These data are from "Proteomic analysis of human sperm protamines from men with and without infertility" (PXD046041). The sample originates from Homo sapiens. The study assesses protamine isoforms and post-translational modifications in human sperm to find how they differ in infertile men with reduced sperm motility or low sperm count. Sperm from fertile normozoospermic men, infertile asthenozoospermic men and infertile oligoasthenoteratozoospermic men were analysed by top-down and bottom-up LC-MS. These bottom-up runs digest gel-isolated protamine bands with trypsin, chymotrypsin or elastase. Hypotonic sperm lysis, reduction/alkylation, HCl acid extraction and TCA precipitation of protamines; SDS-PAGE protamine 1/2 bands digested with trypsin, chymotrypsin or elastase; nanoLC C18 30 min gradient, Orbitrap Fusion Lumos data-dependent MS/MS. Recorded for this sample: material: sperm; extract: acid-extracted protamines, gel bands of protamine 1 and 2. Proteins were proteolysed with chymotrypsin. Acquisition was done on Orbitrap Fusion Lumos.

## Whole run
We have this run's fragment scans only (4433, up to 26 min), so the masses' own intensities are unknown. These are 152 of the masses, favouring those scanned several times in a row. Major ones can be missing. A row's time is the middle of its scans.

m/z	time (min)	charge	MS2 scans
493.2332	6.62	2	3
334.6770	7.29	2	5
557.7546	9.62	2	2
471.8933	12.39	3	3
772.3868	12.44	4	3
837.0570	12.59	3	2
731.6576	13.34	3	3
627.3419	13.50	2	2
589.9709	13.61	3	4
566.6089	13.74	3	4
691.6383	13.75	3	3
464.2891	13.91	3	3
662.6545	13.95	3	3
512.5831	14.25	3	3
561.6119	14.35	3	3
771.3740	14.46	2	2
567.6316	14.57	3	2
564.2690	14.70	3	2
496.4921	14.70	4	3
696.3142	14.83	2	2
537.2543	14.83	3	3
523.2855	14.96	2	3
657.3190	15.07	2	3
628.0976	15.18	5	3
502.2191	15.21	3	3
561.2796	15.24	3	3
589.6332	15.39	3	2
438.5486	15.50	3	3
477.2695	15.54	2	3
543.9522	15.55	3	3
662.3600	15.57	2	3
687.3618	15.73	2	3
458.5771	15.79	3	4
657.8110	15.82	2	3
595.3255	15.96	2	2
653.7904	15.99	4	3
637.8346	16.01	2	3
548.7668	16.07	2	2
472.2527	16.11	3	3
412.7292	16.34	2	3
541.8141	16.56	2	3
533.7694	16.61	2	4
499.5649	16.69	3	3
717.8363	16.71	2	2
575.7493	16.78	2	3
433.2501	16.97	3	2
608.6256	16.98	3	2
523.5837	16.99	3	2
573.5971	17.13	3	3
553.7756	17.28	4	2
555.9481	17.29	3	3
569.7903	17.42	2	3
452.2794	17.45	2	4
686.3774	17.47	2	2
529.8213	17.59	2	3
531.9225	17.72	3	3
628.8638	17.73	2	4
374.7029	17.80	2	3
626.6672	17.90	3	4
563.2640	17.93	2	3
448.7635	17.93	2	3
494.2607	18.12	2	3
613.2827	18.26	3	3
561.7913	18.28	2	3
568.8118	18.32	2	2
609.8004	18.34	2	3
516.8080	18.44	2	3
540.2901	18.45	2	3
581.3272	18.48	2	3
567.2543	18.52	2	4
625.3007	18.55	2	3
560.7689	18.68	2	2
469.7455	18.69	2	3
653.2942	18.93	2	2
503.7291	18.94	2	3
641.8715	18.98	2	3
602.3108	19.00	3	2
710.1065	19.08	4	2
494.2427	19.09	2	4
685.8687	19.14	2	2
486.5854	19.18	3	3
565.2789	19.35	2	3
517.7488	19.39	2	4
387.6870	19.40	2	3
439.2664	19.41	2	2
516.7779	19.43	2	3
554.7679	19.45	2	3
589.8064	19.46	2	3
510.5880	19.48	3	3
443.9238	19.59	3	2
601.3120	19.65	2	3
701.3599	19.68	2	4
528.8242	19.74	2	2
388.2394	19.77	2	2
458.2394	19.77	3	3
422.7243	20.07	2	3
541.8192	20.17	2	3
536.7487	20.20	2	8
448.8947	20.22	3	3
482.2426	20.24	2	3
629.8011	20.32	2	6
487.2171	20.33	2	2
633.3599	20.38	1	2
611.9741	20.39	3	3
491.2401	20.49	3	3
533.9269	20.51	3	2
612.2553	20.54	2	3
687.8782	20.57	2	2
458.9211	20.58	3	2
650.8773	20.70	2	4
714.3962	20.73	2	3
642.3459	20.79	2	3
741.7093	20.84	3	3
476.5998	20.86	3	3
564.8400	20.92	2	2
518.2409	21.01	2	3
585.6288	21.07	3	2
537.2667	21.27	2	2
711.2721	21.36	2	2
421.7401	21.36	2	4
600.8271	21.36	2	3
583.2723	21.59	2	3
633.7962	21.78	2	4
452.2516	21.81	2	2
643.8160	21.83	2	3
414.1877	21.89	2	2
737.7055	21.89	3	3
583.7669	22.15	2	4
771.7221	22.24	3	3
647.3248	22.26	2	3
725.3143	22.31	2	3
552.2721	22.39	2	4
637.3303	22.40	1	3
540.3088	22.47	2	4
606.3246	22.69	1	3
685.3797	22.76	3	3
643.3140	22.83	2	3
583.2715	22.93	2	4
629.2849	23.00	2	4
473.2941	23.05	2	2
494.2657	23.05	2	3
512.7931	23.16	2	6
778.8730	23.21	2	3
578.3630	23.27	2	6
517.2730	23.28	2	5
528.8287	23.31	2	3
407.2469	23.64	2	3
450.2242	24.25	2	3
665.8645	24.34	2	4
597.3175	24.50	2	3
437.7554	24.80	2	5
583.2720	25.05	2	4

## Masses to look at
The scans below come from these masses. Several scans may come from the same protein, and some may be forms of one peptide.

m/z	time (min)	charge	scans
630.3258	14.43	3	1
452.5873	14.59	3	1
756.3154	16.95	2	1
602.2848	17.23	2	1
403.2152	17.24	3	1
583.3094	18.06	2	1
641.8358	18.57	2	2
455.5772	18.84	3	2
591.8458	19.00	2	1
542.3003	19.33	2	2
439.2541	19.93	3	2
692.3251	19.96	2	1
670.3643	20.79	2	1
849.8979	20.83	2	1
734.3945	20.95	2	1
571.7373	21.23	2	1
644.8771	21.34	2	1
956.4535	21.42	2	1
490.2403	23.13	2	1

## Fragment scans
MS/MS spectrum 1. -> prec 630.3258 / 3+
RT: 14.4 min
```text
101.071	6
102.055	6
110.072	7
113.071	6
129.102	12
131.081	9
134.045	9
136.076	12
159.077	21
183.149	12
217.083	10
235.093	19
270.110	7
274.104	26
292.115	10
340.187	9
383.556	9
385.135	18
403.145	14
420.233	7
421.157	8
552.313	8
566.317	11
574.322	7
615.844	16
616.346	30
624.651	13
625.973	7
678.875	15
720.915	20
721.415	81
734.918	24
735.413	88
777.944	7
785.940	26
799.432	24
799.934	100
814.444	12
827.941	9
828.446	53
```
ID: VRGPRPPNQQQPIEGTD, probability 90%
From: Y-box-binding protein 2 (YBX2, Q9Y2T7)
What each peak is:
134.05  y1 +D
235.09  y2 +T
292.12  y3 +G
421.16  y4 +E
734.92  b13++
799.43  b14++ +E
827.94  b15++ +G
217.08  y2-H2O
274.10  y3-H2O
403.15  y4-H2O
624.65  p-NH3+++
340.19  internal PIE
101.07  immonium Q
102.06  immonium E

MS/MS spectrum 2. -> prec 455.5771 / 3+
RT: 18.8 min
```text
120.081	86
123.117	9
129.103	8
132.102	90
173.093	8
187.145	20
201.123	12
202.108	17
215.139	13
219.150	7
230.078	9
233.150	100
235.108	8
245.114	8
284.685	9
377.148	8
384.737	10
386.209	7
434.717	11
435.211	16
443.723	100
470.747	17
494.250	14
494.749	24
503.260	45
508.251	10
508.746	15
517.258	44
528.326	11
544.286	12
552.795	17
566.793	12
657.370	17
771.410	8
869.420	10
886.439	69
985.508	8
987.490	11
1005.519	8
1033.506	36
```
ID: KRTAAENDFVTL, probability 99%
From: Keratin, type II cytoskeletal 2 epidermal (KRT2, P35908) (or a close relative), a common contaminant
What each peak is:
132.10  y1 +L
233.15  y2 +T
528.33  b5
657.37  b6 +E
771.41  b7 +N
386.21  b7++
886.44  b8 +D
443.72  b8++
1033.51  b9 +F
517.26  b9++
566.79  b10++ +V
215.14  y2-H2O
869.42  b8-NH3
434.72  b8-H2O++
435.21  b8-NH3++
508.25  b9-H2O++
508.75  b9-NH3++
1005.52  a9
173.09  internal TA
201.12  internal VT
230.08  internal ND
377.15  internal NDF
120.08  immonium F

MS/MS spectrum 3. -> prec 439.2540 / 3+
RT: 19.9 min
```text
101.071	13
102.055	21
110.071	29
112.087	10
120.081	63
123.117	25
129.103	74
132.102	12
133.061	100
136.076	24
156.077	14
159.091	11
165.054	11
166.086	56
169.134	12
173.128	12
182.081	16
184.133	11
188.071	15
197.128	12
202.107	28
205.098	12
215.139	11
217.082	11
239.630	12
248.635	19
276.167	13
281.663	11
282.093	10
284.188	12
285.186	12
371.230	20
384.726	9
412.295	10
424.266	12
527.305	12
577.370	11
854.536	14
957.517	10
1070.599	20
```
ID: KEIKIEISELN, probability 85%
From: Keratin, type II cytoskeletal 2 epidermal (KRT2, P35908) (or a close relative), a common contaminant
What each peak is:
133.06  y1 +N
371.23  b3 +KEI
854.54  b7
1070.60  b9 +SE
527.31  b9-NH3++
102.06  immonium E

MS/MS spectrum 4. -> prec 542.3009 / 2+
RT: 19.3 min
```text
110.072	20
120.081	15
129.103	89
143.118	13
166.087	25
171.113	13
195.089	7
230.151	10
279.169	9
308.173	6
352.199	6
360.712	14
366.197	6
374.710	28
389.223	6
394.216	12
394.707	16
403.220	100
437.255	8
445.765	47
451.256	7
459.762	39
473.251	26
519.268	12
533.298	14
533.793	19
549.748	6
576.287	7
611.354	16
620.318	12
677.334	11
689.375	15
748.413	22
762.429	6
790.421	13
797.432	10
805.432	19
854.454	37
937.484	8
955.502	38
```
ID: KTGPNLHGLF, probability 99%
From: Cytochrome c (CYCS, P99999)
What each peak is:
166.09  y1 +F
279.17  y2 +L
473.25  y4 +HG
797.43  y7 +PNL
854.45  y8 +G
955.50  y9 +T
230.15  b2 +KT
611.35  b6
748.41  b7 +H
374.71  b7++
805.43  b8 +G
403.22  b8++
459.76  b9++ +L
937.48  y9-H2O
366.20  b7-NH3++
394.22  b8-H2O++
394.71  b8-NH3++
533.30  p-H2O++
533.79  p-NH3++
143.12  internal GL-CO
171.11  internal GL
195.09  internal HG
308.17  internal LHG
519.27  internal PNLHG
110.07  immonium H
120.08  immonium F

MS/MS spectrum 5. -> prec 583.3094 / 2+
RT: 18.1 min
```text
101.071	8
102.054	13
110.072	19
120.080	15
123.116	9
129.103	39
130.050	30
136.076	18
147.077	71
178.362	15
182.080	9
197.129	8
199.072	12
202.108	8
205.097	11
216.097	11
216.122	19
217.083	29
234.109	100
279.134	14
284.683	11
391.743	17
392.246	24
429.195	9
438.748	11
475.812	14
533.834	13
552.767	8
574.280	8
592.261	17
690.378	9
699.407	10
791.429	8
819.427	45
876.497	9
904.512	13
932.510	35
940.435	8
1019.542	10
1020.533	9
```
ID: KVLYDAEISQ, probability 45%; alternatively KVLYDAELSQ, probability 45%
From: Keratin, type II cytoskeletal 2 epidermal (KRT2, P35908) (or a close relative), a common contaminant
What each peak is under the best match:
147.08  y1 +Q
234.11  y2 +S
690.38  b6
819.43  b7 +E
932.51  b8 +I
1019.54  b9 +S
130.05  y1-NH3
216.10  y2-H2O
217.08  y2-NH3
791.43  a7
904.51  a8
101.07  immonium Q
102.05  immonium E
136.08  immonium Y

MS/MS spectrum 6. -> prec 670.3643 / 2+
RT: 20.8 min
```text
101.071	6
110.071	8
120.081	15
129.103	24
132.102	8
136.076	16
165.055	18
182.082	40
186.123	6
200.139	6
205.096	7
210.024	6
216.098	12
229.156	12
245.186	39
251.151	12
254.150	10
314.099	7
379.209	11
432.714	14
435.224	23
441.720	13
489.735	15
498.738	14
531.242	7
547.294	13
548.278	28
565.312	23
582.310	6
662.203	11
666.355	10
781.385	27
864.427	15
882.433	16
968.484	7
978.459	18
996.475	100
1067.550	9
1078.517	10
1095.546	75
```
ID: IHQSVTDTNVIL, probability 99%
From: Keratin, type II cytoskeletal 2 epidermal (KRT2, P35908) (or a close relative), a common contaminant
What each peak is:
132.10  y1 +L
245.19  y2 +I
251.15  b2 +IH
379.21  b3 +Q
565.31  b5 +SV
666.36  b6 +T
781.39  b7 +D
882.43  b8 +T
441.72  b8++
996.48  b9 +N
498.74  b9++
1095.55  b10 +V
548.28  b10++
547.29  b5-H2O
864.43  b8-H2O
432.71  b8-H2O++
978.46  b9-H2O
489.74  b9-H2O++
1078.52  b10-NH3
968.48  a9
1067.55  a10
216.10  internal QS
101.07  immonium Q
110.07  immonium H

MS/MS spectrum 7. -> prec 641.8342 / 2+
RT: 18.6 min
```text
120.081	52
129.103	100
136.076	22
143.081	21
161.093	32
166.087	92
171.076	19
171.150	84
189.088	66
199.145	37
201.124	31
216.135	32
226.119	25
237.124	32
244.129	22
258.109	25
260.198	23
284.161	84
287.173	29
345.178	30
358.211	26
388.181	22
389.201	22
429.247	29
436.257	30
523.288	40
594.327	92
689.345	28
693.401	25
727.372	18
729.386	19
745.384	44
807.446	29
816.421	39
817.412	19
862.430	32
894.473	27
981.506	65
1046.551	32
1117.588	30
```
ID: STISSNVASKAAF, probability 99%
From: Keratin, type II cytoskeletal 2 epidermal (KRT2, P35908) (or a close relative), a common contaminant
What each peak is:
166.09  y1 +F
237.12  y2 +A
436.26  y4 +KA
523.29  y5 +S
594.33  y6 +A
693.40  y7 +V
807.45  y8 +N
894.47  y9 +S
981.51  y10 +S
189.09  b2 +ST
389.20  b4 +IS
689.35  b7 +SNV
1046.55  b11
1117.59  b12 +A
171.08  b2-H2O
284.16  b3-H2O
161.09  a2
143.08  internal AA
201.12  internal IS
216.14  internal SK
287.17  internal ASK
358.21  internal ASKA
388.18  internal SSNV
120.08  immonium F

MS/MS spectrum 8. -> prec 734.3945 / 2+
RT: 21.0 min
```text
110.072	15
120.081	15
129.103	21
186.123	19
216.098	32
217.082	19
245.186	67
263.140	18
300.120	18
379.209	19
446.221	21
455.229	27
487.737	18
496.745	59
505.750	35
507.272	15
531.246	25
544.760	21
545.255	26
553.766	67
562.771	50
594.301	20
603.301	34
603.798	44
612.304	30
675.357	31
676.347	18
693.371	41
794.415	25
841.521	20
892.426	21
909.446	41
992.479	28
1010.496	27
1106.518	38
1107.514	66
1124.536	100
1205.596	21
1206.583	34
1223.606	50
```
Compared with scan 6, the neutral mass is about 128.06 Da heavier. Shared peaks include that scan's y2. Shifted by that mass: that scan's b2 to 379.21 (b3 here), b3 to 507.27 (b4 here), b5 to 693.37 (b6 here), b6 to 794.42 (b7 here), b7 to 909.45 (b8 here).
ID: QIHQSVTDTNVIL, probability 99%
From: Keratin, type II cytoskeletal 2 epidermal (KRT2, P35908) (or a close relative), a common contaminant
What each peak is:
245.19  y2 +IL
379.21  b3 +QIH
507.27  b4 +Q
594.30  b5 +S
693.37  b6 +V
794.42  b7 +T
909.45  b8 +D
455.23  b8++
1010.50  b9 +T
505.75  b9++
1124.54  b10 +N
562.77  b10++
1223.61  b11 +V
612.30  b11++
675.36  b6-H2O
676.35  b6-NH3
892.43  b8-NH3
446.22  b8-H2O++
992.48  b9-H2O
496.75  b9-H2O++
1106.52  b10-H2O
1107.51  b10-NH3
553.77  b10-H2O++
1205.60  b11-H2O
1206.58  b11-NH3
603.30  b11-H2O++
603.80  b11-NH3++
216.10  internal QS
217.08  internal TD
110.07  immonium H

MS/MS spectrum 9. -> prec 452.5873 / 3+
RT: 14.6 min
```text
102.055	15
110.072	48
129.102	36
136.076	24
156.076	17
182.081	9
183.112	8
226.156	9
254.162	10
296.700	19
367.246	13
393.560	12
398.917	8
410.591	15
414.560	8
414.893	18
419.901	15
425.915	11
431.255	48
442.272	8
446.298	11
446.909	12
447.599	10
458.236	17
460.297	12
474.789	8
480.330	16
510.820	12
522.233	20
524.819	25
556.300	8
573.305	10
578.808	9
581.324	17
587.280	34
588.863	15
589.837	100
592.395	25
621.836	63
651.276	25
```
ID: LPRLPKEARM(ox)E, probability 99%
From: Sperm microtubule inner protein 6 (SPMIP6, Q8NCR6)
What each peak is:
522.23  y4
651.28  y5 +E
573.31  y9++
621.84  y10++ +P
414.89  y10+++
367.25  b3 +LPR
480.33  b4 +L
458.24  y4-CH4SO
587.28  y5-CH4SO
589.84  y10-CH4SO++
431.26  p-CH4SO+++
446.91  p-NH3+++
102.06  immonium E

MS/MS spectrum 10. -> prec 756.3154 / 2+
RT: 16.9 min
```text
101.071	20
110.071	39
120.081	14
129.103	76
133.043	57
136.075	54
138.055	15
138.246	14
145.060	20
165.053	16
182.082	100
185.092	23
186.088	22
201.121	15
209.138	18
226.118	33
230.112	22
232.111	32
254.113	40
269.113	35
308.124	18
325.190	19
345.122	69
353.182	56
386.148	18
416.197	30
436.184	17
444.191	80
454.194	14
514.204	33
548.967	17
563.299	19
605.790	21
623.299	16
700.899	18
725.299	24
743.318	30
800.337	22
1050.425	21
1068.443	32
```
ID: SPC(cam)VPQC(cam)QTQGSY, probability 99%
From: Keratinocyte proline-rich protein (KPRP, Q5T749) (or a close relative), a common contaminant
What each peak is:
182.08  y1 +Y
269.11  y2 +S
454.19  y4 +QG
1068.44  y9
185.09  b2 +SP
345.12  b3 +C(cam)
444.19  b4 +V
308.12  y3-H2O
436.18  y4-H2O
1050.43  y9-H2O
416.20  a4
325.19  internal VPQ
386.15  internal PQC(cam)
743.32  internal PQC(cam)QTQ
101.07  immonium Q
133.04  immonium C(cam)
136.08  immonium Y

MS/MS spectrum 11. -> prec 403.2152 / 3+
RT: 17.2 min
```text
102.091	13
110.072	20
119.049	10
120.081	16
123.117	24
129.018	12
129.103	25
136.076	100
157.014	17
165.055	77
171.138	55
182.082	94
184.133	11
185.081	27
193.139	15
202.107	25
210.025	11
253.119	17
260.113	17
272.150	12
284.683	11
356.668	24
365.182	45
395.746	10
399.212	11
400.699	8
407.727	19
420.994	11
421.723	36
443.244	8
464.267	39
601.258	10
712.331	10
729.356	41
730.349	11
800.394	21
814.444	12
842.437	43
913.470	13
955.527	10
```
ID: KEERADLIAY, probability 99%
From: Cytochrome c (CYCS, P99999)
What each peak is:
182.08  y1 +Y
253.12  y2 +A
272.15  b4++
729.36  b6 +AD
365.18  b6++
842.44  b7 +L
421.72  b7++
955.53  b8 +I
712.33  b6-NH3
356.67  b6-NH3++
814.44  a7
136.08  immonium Y

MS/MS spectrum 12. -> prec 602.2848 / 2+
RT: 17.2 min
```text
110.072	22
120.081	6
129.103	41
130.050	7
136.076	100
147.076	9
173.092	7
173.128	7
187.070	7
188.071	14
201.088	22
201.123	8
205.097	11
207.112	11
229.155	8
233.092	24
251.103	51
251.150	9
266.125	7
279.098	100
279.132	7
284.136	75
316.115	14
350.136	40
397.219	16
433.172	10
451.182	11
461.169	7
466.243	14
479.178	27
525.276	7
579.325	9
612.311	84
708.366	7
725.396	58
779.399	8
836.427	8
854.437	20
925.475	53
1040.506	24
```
ID: YDAEISQIHQ, probability 99%
From: Keratin, type II cytoskeletal 2 epidermal (KRT2, P35908) (or a close relative), a common contaminant
What each peak is:
147.08  y1 +Q
284.14  y2 +H
397.22  y3 +I
525.28  y4 +Q
612.31  y5 +S
725.40  y6 +I
854.44  y7 +E
925.48  y8 +A
1040.51  y9 +D
279.10  b2 +YD
350.14  b3 +A
479.18  b4 +E
130.05  y1-NH3
266.13  y2-H2O
708.37  y6-NH3
836.43  y7-H2O
461.17  b4-H2O
251.10  a2
451.18  a4
173.09  internal AE-CO
173.13  internal IS-CO
187.07  internal DA
201.09  internal AE
201.12  internal IS
251.15  internal IH
316.12  internal DAE
466.24  internal SQIH
110.07  immonium H
136.08  immonium Y

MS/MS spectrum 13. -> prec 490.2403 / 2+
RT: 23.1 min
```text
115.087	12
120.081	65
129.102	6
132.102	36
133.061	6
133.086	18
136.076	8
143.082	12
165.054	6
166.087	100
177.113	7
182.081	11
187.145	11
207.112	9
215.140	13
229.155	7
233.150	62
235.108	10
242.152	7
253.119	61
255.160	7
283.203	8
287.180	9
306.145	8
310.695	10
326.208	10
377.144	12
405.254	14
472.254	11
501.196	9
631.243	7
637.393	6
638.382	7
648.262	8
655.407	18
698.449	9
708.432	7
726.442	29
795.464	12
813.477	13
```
Compared with scan 2, the neutral mass is about 385.24 Da lighter. Recurring here: scan 2's y1 and y2. Shifted by that mass: that scan's b5 to 143.08 (b2 here), b8 to 501.20 (b5 here), b9 to 648.26 (b6 here).
ID: AAENDFVTL, probability 99%
From: Keratin, type II cytoskeletal 2 epidermal (KRT2, P35908) (or a close relative), a common contaminant
What each peak is:
132.10  y1 +L
233.15  y2 +T
143.08  b2 +AA
501.20  b5 +END
648.26  b6 +F
215.14  y2-H2O
631.24  b6-NH3
115.09  a2
377.14  internal NDF
120.08  immonium F

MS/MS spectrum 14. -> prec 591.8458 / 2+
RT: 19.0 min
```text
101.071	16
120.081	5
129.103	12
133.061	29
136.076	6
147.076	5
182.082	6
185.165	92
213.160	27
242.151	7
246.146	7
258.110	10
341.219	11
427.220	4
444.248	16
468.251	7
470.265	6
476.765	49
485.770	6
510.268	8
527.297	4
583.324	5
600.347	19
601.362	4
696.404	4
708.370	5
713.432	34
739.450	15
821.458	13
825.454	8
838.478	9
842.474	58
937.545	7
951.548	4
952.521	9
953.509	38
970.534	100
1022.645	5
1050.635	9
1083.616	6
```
ID: VIQELRPTLN, probability 99%
From: Cytochrome c oxidase subunit 5A, mitochondrial (COX5A, P20674)
What each peak is:
133.06  y1 +N
246.15  y2 +L
444.25  y4 +PT
600.35  y5 +R
713.43  y6 +L
842.47  y7 +E
970.53  y8 +Q
485.77  y8++
1083.62  y9 +I
213.16  b2 +VI
341.22  b3 +Q
470.27  b4 +E
739.45  b6 +LR
937.55  b8 +PT
1050.64  b9 +L
427.22  y4-NH3
696.40  y6-NH3
825.45  y7-NH3
952.52  y8-H2O
953.51  y8-NH3
476.77  y8-H2O++
185.17  a2
1022.65  a9
242.15  internal IQ
258.11  internal QE
527.30  internal QELR
101.07  immonium Q

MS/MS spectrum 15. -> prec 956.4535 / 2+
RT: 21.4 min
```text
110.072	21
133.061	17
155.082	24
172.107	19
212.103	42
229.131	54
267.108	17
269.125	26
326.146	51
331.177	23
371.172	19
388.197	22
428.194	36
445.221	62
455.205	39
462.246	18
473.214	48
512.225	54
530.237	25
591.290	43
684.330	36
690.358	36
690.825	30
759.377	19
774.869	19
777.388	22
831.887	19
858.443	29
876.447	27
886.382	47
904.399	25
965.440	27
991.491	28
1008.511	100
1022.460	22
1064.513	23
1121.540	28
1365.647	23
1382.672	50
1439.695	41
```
ID: GGPGGFGPGGYPGGIHEVSVN, probability 90%
From: Keratin, type II cytoskeletal 2 epidermal (KRT2, P35908) (or a close relative), a common contaminant
What each peak is:
133.06  y1 +N
684.33  y6
1008.51  y10
1382.67  y14
1439.70  y15 +G
212.10  b3 +GGP
269.13  b4 +G
326.15  b5 +G
473.21  b6 +F
530.24  b7 +G
904.40  b11
1365.65  b16
991.49  y10-NH3
455.21  b6-H2O
512.23  b7-H2O
886.38  b11-H2O
831.89  b19-H2O++
445.22  a6
155.08  internal GP
267.11  internal HE
462.25  internal PGGIH
591.29  internal PGGIHE
110.07  immonium H

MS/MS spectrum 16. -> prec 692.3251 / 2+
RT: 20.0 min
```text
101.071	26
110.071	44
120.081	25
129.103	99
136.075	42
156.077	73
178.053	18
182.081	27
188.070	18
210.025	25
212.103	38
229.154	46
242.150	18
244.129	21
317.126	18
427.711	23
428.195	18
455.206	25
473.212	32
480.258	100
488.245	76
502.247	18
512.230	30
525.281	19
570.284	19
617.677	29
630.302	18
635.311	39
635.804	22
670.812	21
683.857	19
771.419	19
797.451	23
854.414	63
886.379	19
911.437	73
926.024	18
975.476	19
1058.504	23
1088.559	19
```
Relative to scan 15, this peptide measures about 528.26 Da lighter. Recurring here: that scan's b3 and b6. Shifted by that mass: scan 15's y6 to 156.08 (y1 here), y10 to 480.26 (y5 here), y14 to 854.41 (y9 here), y15 to 911.44 (y10 here).
ID: GGPGGFGPGGYPGGIH, probability 90%
From: Keratin, type II cytoskeletal 2 epidermal (KRT2, P35908) (or a close relative), a common contaminant
What each peak is:
156.08  y1 +H
480.26  y5
854.41  y9
427.71  y9++
911.44  y10 +G
1058.50  y11 +F
212.10  b3 +GGP
473.21  b6 +GGF
455.21  b6-H2O
512.23  b7-H2O
886.38  b11-H2O
110.07  immonium H
120.08  immonium F
136.08  immonium Y

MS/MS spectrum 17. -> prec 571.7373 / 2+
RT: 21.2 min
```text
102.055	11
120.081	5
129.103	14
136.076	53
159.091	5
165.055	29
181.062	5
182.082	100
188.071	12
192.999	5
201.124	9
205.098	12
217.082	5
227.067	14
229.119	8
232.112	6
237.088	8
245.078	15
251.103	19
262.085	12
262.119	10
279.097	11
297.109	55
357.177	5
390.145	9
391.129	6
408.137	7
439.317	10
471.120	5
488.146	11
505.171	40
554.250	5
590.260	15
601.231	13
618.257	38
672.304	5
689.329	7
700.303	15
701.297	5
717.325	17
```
ID: NM(ox)QDLVEDY, probability 99%
From: Keratin, type II cytoskeletal 2 epidermal (KRT2, P35908) (or a close relative), a common contaminant
What each peak is:
182.08  y1 +Y
297.11  y2 +D
262.09  b2 +NM(ox)
390.15  b3 +Q
505.17  b4 +D
618.26  b5 +L
717.33  b6 +V
279.10  y2-H2O
408.14  y3-H2O
488.15  b4-NH3
601.23  b5-NH3
700.30  b6-NH3
590.26  a5
689.33  a6
201.12  internal DL-CO
217.08  internal ED-CO
227.07  internal ED-H2O
229.12  internal DL
245.08  internal ED
357.18  internal QDL
391.13  internal M(ox)QD
102.06  immonium E
136.08  immonium Y

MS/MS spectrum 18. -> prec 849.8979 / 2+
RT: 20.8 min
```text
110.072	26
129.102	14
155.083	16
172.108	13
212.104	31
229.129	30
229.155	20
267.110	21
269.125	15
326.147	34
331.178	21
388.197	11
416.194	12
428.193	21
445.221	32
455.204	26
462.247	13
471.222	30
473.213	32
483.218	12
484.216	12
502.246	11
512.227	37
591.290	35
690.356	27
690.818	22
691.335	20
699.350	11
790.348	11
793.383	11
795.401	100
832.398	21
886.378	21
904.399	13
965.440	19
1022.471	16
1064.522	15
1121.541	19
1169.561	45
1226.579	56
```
Compared with scan 15, this peptide measures about 213.11 Da lighter. The peaks in common include scan 15's b3, b4, b5, b6 and b11. Shifted by that mass: scan 15's y6 to 471.22 (y4 here), y10 to 795.40 (y8 here), y14 to 1169.56 (y12 here), y15 to 1226.58 (y13 here).
ID: GGPGGFGPGGYPGGIHEVS, probability 90%
From: Keratin, type II cytoskeletal 2 epidermal (KRT2, P35908) (or a close relative), a common contaminant
What each peak is:
471.22  y4
795.40  y8
1169.56  y12
1226.58  y13 +G
212.10  b3 +GGP
269.13  b4 +G
326.15  b5 +G
473.21  b6 +F
904.40  b11
455.20  b6-H2O
512.23  b7-H2O
445.22  a6
155.08  internal GP
267.11  internal HE
416.19  internal PGGFG
462.25  internal PGGIH
591.29  internal PGGIHE
110.07  immonium H

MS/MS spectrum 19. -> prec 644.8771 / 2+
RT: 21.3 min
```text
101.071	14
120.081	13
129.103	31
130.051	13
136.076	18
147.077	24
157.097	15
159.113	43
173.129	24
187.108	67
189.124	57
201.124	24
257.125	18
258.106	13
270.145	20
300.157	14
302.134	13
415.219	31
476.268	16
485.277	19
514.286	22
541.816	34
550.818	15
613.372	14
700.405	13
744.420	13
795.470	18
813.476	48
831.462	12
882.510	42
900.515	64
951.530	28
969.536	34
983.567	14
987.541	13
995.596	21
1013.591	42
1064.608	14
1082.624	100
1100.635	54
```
ID: VGLGGTKSISISVA, probability 99%
From: Keratin, type II cytoskeletal 2 epidermal (KRT2, P35908) (or a close relative), a common contaminant
What each peak is:
189.12  y2 +VA
476.27  y5 +SIS
157.10  b2 +VG
485.28  b6
613.37  b7 +K
700.41  b8 +S
813.48  b9 +I
900.52  b10 +S
1013.59  b11 +I
1100.64  b12 +S
550.82  b12++
795.47  b9-H2O
882.51  b10-H2O
995.60  b11-H2O
1082.62  b12-H2O
541.82  b12-H2O++
129.10  a2
159.11  internal SV-CO
173.13  internal SI-CO
187.11  internal SV
201.12  internal SI

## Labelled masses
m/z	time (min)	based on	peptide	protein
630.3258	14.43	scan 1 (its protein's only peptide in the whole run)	VRGPRPPNQQQPIEGTD	YBX2 (rests on one peptide)
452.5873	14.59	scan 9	LPRLPKEARM(ox)E	SPMIP6
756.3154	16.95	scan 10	SPC(cam)VPQC(cam)QTQGSY	KPRP (or a close relative), a contaminant
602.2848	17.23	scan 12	YDAEISQIHQ	KRT2 (or a close relative), a contaminant
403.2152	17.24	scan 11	KEERADLIAY	CYCS
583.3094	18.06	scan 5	KVLYDAEISQ (I or L uncertain)	KRT2 (or a close relative), a contaminant
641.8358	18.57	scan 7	STISSNVASKAAF	KRT2 (or a close relative), a contaminant
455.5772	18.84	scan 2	KRTAAENDFVTL	KRT2 (or a close relative), a contaminant
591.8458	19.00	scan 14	VIQELRPTLN	COX5A
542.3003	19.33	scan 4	KTGPNLHGLF	CYCS
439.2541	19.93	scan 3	KEIKIEISELN	KRT2 (or a close relative), a contaminant
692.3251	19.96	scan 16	GGPGGFGPGGYPGGIH	KRT2 (or a close relative), a contaminant
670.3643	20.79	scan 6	IHQSVTDTNVIL	KRT2 (or a close relative), a contaminant
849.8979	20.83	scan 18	GGPGGFGPGGYPGGIHEVS	KRT2 (or a close relative), a contaminant
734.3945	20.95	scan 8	QIHQSVTDTNVIL	KRT2 (or a close relative), a contaminant
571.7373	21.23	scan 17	NM(ox)QDLVEDY	KRT2 (or a close relative), a contaminant
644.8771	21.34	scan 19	VGLGGTKSISISVA	KRT2 (or a close relative), a contaminant
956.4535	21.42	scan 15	GGPGGFGPGGYPGGIHEVSVN	KRT2 (or a close relative), a contaminant
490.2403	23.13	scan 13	AAENDFVTL	KRT2 (or a close relative), a contaminant

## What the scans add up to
- Scans 2, 3, 5, 6, 7, 8, 12, 13, 15, 16, 17, 18 and 19: 13 peptides of Keratin, type II cytoskeletal 2 epidermal (KRT2, P35908), a common contaminant. These scans cover residues 64-77, 136-156, 256-264, 274-285, 314-335, 390-400 and 506-518 of its 639 residues. 2 of the peptides could also come from a close relative.
- Scans 4 and 11: 2 peptides of Cytochrome c (CYCS, P99999). These scans cover residues 28-37 and 89-98 of its 105 residues.